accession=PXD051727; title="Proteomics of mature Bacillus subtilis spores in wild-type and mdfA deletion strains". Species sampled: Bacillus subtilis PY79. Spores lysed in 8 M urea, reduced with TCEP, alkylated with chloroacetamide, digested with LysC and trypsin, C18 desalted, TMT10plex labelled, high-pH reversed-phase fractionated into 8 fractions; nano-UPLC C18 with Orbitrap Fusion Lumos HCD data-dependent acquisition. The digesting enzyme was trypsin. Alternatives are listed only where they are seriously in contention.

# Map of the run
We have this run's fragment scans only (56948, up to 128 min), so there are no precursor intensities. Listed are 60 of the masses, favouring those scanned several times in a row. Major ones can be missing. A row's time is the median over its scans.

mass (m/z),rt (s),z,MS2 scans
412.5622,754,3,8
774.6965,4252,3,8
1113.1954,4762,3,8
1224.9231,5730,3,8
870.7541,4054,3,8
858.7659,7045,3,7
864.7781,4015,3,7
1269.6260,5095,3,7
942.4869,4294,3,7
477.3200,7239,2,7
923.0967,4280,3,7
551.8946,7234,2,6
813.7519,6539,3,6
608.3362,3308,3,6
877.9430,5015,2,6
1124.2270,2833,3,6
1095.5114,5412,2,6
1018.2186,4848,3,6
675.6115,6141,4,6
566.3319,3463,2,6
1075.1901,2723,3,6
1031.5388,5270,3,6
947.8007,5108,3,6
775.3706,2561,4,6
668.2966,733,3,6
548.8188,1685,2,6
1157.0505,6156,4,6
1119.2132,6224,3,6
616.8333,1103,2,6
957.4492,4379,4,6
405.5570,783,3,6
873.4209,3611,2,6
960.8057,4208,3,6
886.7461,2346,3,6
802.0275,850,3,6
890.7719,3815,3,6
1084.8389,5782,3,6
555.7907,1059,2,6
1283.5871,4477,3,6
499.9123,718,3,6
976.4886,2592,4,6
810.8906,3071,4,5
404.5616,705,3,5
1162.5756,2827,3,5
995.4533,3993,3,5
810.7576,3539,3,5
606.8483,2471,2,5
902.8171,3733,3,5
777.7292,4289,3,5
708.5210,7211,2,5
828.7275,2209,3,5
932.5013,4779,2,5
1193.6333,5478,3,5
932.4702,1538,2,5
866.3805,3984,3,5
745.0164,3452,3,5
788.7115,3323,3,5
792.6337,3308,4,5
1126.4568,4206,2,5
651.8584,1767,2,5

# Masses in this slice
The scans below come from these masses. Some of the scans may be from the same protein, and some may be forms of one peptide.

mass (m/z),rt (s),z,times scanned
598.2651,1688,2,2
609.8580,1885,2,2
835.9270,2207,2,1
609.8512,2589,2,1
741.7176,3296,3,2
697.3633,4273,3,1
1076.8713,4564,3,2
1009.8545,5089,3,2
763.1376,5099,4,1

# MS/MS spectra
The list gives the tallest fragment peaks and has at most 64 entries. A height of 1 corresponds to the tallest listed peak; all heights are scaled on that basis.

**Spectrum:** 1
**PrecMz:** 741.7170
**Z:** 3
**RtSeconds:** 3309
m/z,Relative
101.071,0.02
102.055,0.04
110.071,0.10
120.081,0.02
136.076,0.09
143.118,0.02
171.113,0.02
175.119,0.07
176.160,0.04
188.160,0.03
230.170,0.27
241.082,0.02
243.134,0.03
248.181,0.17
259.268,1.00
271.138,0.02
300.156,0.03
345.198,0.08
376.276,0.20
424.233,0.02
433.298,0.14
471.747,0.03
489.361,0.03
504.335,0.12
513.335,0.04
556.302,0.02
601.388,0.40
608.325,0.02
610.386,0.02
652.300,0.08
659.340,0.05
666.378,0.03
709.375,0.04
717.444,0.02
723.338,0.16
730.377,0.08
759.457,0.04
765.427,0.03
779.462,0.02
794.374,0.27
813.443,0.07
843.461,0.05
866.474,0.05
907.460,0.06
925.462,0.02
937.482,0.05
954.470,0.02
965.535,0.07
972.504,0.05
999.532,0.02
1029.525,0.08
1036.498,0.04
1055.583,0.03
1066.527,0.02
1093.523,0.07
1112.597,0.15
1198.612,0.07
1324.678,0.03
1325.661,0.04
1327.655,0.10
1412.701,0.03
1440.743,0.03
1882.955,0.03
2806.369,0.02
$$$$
ID: (tmt)-M(ox)M(ox)QAALEGLEEGTPAGK(tmt), 99%
Protein: Orotidine 5'-phosphate decarboxylase (pyrF, P25971)
Peaks accounted for: 101.07 immonium Q; 102.06 immonium E; 230.17 intact tag; 271.14 internal-QAA; 300.16 internal-LEG; 376.28 y1; 433.30 y2; 504.34 y3; 601.39 y4; 652.30 b3; 659.34 b4-CH4SO; 723.34 b4; 730.38 b5-CH4SO; 759.46 y6; 794.37 b5; 843.46 b6-CH4SO; 907.46 b6; 972.50 b7-CH4SO; 999.53 y8-H2O; 1029.53 b8-CH4SO; 1036.50 b7; 1093.52 b8

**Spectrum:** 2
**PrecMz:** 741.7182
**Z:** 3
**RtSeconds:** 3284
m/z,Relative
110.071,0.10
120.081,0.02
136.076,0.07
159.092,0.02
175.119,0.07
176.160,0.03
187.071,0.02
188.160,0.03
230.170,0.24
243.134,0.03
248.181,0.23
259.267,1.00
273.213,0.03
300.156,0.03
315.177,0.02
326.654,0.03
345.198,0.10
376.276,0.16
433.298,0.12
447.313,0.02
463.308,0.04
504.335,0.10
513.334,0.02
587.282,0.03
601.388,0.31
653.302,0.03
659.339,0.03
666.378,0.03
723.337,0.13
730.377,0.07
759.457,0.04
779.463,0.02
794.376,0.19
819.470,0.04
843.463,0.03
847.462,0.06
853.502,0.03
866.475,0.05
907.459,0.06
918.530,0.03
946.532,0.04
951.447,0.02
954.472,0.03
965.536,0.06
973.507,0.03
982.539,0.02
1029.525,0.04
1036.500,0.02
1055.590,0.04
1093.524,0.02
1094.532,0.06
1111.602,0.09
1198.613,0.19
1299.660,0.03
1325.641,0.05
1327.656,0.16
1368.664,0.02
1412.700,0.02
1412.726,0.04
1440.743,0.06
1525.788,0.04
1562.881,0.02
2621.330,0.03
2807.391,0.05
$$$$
The same precursor as scan 1 and at about the same time. Recurring here: scan 1's b6, b7, b8, y1, y2, y3, y4 and y6.
ID: (tmt)-M(ox)M(ox)QAALEGLEEGTPAGK(tmt), 99%
Protein: Orotidine 5'-phosphate decarboxylase (pyrF, P25971)
Peaks accounted for: 230.17 intact tag; 300.16 internal-LEG; 376.28 y1; 433.30 y2; 504.34 y3; 601.39 y4; 659.34 b4-CH4SO; 723.34 b4; 730.38 b5-CH4SO; 759.46 y6; 794.38 b5; 843.46 b6-CH4SO; 907.46 b6; 1029.53 b8-CH4SO; 1036.50 b7; 1093.52 b8; 1299.66 y11-NH3

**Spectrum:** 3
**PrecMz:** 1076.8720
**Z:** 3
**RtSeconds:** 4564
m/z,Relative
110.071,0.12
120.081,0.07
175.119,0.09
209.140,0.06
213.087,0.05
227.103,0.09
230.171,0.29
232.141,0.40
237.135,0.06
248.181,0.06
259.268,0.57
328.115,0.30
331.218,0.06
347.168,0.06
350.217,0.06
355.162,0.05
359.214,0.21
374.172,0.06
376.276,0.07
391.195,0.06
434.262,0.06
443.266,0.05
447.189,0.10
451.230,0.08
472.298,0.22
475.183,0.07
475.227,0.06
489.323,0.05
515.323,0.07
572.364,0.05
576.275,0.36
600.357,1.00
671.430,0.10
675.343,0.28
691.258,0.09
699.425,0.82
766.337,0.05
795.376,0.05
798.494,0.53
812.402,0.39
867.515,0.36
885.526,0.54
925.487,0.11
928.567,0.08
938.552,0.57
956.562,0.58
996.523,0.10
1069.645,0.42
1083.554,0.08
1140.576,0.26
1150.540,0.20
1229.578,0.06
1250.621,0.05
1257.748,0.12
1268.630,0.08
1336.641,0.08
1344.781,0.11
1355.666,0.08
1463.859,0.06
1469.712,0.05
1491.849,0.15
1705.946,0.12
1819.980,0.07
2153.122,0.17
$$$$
ID: (tmt)-EIQVVSAIPDDFTDNSQGSAIHVTQDGR, 99%
Protein: 6-phosphogluconolactonase (pgl, O34499)
Peaks accounted for: 110.07 immonium H; 120.08 immonium F; 175.12 y1; 209.14 internal-HV-CO; 213.09 internal-PD; 230.17 intact tag; 232.14 y2; 237.14 internal-HV; 328.12 internal-PDD; 331.22 a1; 347.17 y3; 350.22 internal-IHV; 359.21 b1; 472.30 b2; 475.18 internal-PDDF; 475.23 y4; 572.36 a3; 576.28 y5; 600.36 b3; 671.43 a4; 675.34 y6; 691.26 internal-PDDFTD; 699.43 b4; 795.38 y7-NH3; 798.49 b5; 812.40 y7; 867.52 b6-H2O; 885.53 b6; 925.49 y8; 928.57 a7; 938.55 b7-H2O; 956.56 b7; 996.52 y9; 1069.65 b8; 1083.55 y10; 1140.58 y11; 1250.62 y12-H2O; 1268.63 y12; 1355.67 y13; 1469.71 y14

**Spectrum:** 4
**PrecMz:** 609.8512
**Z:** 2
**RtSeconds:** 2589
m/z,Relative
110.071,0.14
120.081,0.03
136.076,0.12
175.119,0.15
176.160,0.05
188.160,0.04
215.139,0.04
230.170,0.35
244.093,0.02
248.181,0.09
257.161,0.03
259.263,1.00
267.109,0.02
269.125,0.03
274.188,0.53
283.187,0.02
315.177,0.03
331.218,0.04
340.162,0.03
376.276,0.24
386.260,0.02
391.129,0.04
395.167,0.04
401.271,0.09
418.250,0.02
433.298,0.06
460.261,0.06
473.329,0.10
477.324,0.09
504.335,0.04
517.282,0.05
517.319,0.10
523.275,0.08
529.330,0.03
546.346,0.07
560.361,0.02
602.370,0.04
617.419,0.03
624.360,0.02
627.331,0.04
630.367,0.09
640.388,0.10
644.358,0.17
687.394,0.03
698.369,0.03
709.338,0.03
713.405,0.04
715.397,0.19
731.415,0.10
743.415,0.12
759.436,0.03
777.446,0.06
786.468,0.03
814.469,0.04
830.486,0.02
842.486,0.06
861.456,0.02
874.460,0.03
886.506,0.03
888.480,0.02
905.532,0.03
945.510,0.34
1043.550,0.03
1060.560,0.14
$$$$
ID: (tmt)-TEGLTVDVR, 99%
Protein: Probable tRNA sulfurtransferase (thiI, O34595)
Peaks accounted for: 175.12 y1; 230.17 intact tag; 257.16 y2-NH3; 274.19 y2; 331.22 b1; 460.26 b2; 517.28 b3; 602.37 a4; 630.37 b4; 713.41 b5-H2O; 731.42 b5; 759.44 y7; 830.49 b6; 888.48 y8; 945.51 b7

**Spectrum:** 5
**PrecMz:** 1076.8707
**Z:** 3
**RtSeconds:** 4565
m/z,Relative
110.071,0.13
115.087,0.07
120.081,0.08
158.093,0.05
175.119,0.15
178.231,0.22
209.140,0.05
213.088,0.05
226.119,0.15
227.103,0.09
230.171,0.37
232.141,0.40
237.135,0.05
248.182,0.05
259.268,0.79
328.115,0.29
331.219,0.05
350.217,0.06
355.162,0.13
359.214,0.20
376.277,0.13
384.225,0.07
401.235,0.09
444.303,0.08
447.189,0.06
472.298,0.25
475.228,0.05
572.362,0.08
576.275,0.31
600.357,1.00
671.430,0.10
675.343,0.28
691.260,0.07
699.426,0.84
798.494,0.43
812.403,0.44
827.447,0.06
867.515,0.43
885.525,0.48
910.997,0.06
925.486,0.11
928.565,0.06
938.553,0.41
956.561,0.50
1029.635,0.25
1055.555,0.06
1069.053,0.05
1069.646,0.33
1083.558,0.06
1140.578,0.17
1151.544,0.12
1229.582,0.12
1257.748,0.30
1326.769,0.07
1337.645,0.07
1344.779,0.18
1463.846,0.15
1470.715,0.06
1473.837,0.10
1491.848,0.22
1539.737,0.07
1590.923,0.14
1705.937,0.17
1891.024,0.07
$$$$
The same precursor as scan 3 and at about the same time. Shared peaks include scan 3's y2, y4, y5, y6, y7, y8, y10 and y11.
ID: (tmt)-EIQVVSAIPDDFTDNSQGSAIHVTQDGR, 99%
Protein: 6-phosphogluconolactonase (pgl, O34499)
Peaks accounted for: 110.07 immonium H; 120.08 immonium F; 158.09 y1-NH3; 175.12 y1; 209.14 internal-HV-CO; 213.09 internal-PD; 230.17 intact tag; 232.14 y2; 237.14 internal-HV; 328.12 internal-PDD; 331.22 a1; 350.22 internal-IHV; 359.21 b1; 444.30 a2; 472.30 b2; 475.23 y4; 572.36 a3; 576.28 y5; 600.36 b3; 671.43 a4; 675.34 y6; 691.26 internal-PDDFTD; 699.43 b4; 798.49 b5; 812.40 y7; 867.52 b6-H2O; 885.53 b6; 925.49 y8; 928.57 a7; 938.55 b7-H2O; 956.56 b7; 1069.65 b8; 1083.56 y10; 1140.58 y11

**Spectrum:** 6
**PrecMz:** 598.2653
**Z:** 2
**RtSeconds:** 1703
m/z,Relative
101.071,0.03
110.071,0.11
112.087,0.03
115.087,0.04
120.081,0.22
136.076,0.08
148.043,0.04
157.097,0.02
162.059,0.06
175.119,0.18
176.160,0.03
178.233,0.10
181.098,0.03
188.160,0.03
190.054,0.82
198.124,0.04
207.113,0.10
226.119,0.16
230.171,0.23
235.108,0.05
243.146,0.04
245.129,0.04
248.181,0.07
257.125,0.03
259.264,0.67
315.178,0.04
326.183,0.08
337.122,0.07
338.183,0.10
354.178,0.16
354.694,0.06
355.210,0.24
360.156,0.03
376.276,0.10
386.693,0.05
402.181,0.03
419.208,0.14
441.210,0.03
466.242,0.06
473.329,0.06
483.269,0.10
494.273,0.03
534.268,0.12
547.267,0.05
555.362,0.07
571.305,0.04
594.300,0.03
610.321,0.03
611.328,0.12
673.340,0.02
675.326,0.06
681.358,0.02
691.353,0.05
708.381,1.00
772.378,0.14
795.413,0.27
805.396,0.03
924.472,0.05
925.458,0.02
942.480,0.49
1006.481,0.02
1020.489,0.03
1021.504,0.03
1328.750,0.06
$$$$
ID: (ac)-M(ox)FSPQQPM(ox)R, 99%
Protein: Uncharacterized protein YqfQ (yqfQ, P54474)
Peaks accounted for: 101.07 immonium Q; 112.09 immonium R-NH3; 120.08 immonium F; 162.06 a1; 175.12 y1; 190.05 b1; 337.12 b2; 354.18 internal-PQQ; 354.69 y6-CH4SO^2+; 355.21 y3-CH4SO; 360.16 b3-CH4SO; 386.69 y6^2+; 402.18 y3-NH3; 419.21 y3; 441.21 internal-SPQQ; 483.27 y4-CH4SO; 547.27 y4; 611.33 y5-CH4SO; 675.33 y5; 708.38 y6-CH4SO; 772.38 y6; 795.41 y7-CH4SO; 942.48 y8-CH4SO; 1006.48 y8

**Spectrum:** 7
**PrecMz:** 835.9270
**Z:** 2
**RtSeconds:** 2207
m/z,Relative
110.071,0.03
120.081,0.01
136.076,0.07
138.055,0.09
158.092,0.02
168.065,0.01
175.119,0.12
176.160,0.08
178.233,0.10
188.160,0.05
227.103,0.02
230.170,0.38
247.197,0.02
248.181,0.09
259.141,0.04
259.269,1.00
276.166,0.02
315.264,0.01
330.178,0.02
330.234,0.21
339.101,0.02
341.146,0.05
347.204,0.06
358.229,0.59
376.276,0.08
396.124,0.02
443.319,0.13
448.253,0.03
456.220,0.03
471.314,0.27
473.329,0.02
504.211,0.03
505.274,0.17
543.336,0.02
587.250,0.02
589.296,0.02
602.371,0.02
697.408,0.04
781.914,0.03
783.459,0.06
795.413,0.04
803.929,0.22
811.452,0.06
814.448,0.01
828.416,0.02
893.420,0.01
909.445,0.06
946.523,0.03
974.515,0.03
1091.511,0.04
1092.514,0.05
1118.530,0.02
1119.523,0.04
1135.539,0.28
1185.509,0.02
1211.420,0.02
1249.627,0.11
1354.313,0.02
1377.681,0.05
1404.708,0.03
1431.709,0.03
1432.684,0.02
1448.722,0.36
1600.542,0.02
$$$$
ID: (tmt)-QIPENYTM(ox)TATR picked at isotope +1, 99%
Protein: Probable tRNA sulfurtransferase (thiI, O34595)
Peaks accounted for: 136.08 immonium Y; 158.09 y1-NH3; 175.12 y1; 230.17 intact tag; 259.14 y2-NH3; 276.17 y2; 330.18 y3-NH3; 330.23 a1; 341.15 internal-PEN; 347.20 y3; 358.23 b1; 443.32 a2; 448.25 y4; 471.31 b2; 504.21 internal-PENY; 697.41 b4; 783.46 a5; 811.45 b5; 909.45 y8-CH4SO; 946.52 a6; 974.52 b6; 1135.54 y10-CH4SO

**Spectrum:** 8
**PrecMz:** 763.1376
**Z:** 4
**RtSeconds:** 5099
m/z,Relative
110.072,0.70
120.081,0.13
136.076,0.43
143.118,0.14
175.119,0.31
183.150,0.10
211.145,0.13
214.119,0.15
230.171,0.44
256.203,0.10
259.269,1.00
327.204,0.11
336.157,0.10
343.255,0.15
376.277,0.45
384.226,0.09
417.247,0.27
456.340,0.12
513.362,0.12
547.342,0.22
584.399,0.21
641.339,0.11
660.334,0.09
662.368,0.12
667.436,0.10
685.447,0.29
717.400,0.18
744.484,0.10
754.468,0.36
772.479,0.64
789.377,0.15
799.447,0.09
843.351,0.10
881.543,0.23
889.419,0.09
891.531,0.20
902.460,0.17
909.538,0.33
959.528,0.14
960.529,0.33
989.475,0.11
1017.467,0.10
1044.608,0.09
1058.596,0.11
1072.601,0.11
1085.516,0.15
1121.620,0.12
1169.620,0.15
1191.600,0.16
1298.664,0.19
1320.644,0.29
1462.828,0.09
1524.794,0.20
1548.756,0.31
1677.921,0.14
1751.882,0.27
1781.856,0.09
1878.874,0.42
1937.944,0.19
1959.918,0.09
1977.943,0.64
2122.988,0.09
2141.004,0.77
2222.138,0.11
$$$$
ID: (tmt)-LIGATSHYVTNDLDEGPIIEQDIER, carrying a sodium ion in place of a proton (+21.982 Da) at an undetermined site, 90%
Protein: Formyltetrahydrofolate deformylase (purU, O34990)
Peaks accounted for: 110.07 immonium H; 136.08 immonium Y; 175.12 y1; 183.15 internal-PI-CO; 211.15 internal-PI; 230.17 intact tag; 343.26 b1; 417.25 y3; 456.34 b2; 513.36 b3; 584.40 b4; 660.33 y5; 667.44 b5-H2O; 685.45 b5; 744.48 a6; 754.47 b6-H2O; 772.48 b6; 789.38 y6; 881.54 a7; 889.42 y15^2+; 891.53 b7-H2O; 902.46 y7; 909.54 b7; 989.48 y17^2+; 1044.61 a8; 1072.60 b8; 1169.62 y10; 1298.66 y11; 1548.76 y13; 1751.88 b14; 1878.87 y16; 1937.94 b16; 1959.92 y17-H2O; 1977.94 y17; 2122.99 y18-H2O; 2141.00 y18

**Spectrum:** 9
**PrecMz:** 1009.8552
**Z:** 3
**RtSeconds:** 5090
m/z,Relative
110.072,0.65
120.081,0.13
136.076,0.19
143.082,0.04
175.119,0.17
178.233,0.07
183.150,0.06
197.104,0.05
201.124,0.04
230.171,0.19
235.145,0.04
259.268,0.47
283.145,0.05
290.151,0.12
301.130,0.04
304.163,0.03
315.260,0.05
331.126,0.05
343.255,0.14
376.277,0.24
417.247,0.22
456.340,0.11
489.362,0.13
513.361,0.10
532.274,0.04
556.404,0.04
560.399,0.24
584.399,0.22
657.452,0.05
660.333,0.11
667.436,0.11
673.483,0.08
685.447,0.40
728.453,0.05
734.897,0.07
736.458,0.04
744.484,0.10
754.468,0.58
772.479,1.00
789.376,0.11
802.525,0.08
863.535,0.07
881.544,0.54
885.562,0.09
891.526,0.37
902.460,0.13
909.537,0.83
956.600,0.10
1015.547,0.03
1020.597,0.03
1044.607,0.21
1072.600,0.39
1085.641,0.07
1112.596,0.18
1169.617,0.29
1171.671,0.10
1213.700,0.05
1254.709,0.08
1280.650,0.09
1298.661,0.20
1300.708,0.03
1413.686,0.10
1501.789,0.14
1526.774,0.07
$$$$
Against scan 8, this peptide measures about 21.98 Da lighter. Shared peaks include scan 8's b8, y1, y3, y5, y6, y7, y10 and y11. Moved by the same mass: that scan's y13 to 1526.77.
ID: (tmt)-LIGATSHYVTNDLDEGPIIEQDIER, 99%
Protein: Formyltetrahydrofolate deformylase (purU, O34990)
Peaks accounted for: 110.07 immonium H; 136.08 immonium Y; 175.12 y1; 201.12 internal-VT; 230.17 intact tag; 301.13 internal-HY; 304.16 y2; 315.26 a1; 331.13 internal-TND; 343.26 b1; 417.25 y3; 456.34 b2; 513.36 b3; 532.27 y4; 556.40 a4; 584.40 b4; 657.45 a5; 660.33 y5; 667.44 b5-H2O; 685.45 b5; 744.48 a6; 754.47 b6-H2O; 772.48 b6; 789.38 y6; 881.54 a7; 891.53 b7-H2O; 902.46 y7; 909.54 b7; 1015.55 y8; 1044.61 a8; 1072.60 b8; 1112.60 y9; 1169.62 y10; 1171.67 b9; 1254.71 b10-H2O; 1280.65 y11-H2O; 1298.66 y11; 1413.69 y12; 1501.79 b12; 1526.77 y13

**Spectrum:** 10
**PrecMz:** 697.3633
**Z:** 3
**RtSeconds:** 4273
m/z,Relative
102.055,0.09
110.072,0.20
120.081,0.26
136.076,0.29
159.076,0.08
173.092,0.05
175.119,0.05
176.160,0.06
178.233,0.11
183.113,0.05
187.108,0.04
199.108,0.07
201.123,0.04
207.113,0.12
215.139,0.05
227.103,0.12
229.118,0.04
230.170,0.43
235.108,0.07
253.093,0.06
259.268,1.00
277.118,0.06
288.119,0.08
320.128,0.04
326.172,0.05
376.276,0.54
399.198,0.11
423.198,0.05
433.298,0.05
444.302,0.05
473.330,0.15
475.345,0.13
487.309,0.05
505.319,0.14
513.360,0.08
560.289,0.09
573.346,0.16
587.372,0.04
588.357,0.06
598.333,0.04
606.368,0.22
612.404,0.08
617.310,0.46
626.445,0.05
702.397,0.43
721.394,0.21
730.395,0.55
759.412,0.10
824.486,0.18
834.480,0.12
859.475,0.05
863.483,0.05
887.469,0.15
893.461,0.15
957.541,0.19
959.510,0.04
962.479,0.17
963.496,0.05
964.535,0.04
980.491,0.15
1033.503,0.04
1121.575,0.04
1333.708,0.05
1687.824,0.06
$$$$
ID: (tmt)-GGSEGIYSFELDTEK(tmt), 99%
Protein: 6-phosphogluconolactonase (pgl, O34499)
Peaks accounted for: 102.06 immonium E; 120.08 immonium F; 136.08 immonium Y; 230.17 intact tag; 376.28 y1; 487.31 y2-H2O; 505.32 y2; 560.29 b4; 588.36 y3-H2O; 606.37 y3; 617.31 b5; 702.40 a6; 721.39 y4; 730.40 b6; 834.48 y5; 893.46 b7; 962.48 b8-H2O; 980.49 b8

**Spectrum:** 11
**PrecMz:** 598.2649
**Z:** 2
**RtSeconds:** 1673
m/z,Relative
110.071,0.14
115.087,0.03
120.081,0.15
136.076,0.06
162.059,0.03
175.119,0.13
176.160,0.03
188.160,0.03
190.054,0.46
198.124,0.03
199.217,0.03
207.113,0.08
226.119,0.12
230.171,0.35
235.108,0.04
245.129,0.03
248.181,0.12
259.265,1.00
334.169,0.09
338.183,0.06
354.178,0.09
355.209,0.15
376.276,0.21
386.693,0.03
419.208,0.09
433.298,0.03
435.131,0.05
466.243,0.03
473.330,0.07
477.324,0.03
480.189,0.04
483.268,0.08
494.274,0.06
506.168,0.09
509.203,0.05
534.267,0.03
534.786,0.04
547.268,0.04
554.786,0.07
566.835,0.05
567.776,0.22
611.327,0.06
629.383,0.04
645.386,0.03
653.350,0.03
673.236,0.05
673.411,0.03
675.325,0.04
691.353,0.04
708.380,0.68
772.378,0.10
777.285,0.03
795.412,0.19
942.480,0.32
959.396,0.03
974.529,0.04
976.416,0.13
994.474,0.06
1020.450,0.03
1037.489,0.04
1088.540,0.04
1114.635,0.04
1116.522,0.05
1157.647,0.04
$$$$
The same precursor as scan 6. Recurring here: that scan's b1, y1, y3, y4, y5, y6 and y6^2+.
ID: (ac)-M(ox)FSPQQPM(ox)R, 99%
Protein: Uncharacterized protein YqfQ (yqfQ, P54474)
Peaks accounted for: 120.08 immonium F; 162.06 a1; 175.12 y1; 190.05 b1; 355.21 y3-CH4SO; 386.69 y6^2+; 419.21 y3; 483.27 y4-CH4SO; 547.27 y4; 611.33 y5-CH4SO; 675.33 y5; 708.38 y6-CH4SO; 772.38 y6; 795.41 y7-CH4SO; 942.48 y8-CH4SO

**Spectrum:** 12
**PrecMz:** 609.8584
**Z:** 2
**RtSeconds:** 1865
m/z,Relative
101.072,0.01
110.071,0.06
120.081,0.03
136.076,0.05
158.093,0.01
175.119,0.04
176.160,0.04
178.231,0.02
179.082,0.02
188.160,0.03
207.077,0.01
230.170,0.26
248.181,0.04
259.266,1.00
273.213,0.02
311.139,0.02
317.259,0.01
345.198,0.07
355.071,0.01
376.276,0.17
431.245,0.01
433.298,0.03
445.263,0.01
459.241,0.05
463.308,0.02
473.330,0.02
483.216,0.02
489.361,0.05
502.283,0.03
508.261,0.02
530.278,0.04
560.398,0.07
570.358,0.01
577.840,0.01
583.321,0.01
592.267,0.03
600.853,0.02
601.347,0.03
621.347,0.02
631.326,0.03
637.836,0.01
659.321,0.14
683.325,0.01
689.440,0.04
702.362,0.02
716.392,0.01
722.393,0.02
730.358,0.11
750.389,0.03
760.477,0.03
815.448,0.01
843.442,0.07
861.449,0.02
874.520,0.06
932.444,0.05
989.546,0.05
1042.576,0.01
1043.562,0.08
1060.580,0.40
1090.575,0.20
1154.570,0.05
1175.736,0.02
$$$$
ID: (tmt)-DNAEALK(tmt), 99%
Protein: Formyltetrahydrofolate deformylase (purU, O34990)
Peaks accounted for: 230.17 intact tag; 345.20 b1; 376.28 y1; 431.25 a2; 459.24 b2; 489.36 y2; 502.28 a3; 530.28 b3; 560.40 y3; 600.85 parent-H2O^2+; 601.35 parent-NH3^2+; 631.33 a4; 659.32 b4; 689.44 y4; 702.36 a5; 730.36 b5; 760.48 y5; 815.45 a6; 843.44 b6; 874.52 y6

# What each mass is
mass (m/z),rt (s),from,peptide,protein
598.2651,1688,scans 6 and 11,(ac)-M(ox)FSPQQPM(ox)R,yqfQ
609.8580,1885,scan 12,(tmt)-DNAEALK(tmt),purU
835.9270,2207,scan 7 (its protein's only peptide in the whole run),(tmt)-QIPENYTM(ox)TATR picked at isotope +1,thiI (rests on one peptide)
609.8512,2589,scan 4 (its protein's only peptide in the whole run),(tmt)-TEGLTVDVR,thiI (rests on one peptide)
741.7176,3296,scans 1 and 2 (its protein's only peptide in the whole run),(tmt)-M(ox)M(ox)QAALEGLEEGTPAGK(tmt),pyrF (rests on one peptide)
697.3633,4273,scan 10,(tmt)-GGSEGIYSFELDTEK(tmt),pgl
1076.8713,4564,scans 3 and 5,(tmt)-EIQVVSAIPDDFTDNSQGSAIHVTQDGR,pgl
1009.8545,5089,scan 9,(tmt)-LIGATSHYVTNDLDEGPIIEQDIER,purU
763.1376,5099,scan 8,(tmt)-LIGATSHYVTNDLDEGPIIEQDIER + a sodium ion in place of a proton (+21.982 Da) (site open),purU

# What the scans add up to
- Scans 3, 5 and 10: 2 peptides of 6-phosphogluconolactonase (pgl, O34499). These scans cover residues 14-28 and 230-257 of its 349 residues.
- Scans 4 and 7: 2 peptides of Probable tRNA sulfurtransferase (thiI, O34595). These scans cover residues 136-144 and 254-265 of its 401 residues.
- Scans 8, 9 and 12: 2 peptides of Formyltetrahydrofolate deformylase (purU, O34990). These scans cover residues 231-255 and 260-266 of its 300 residues.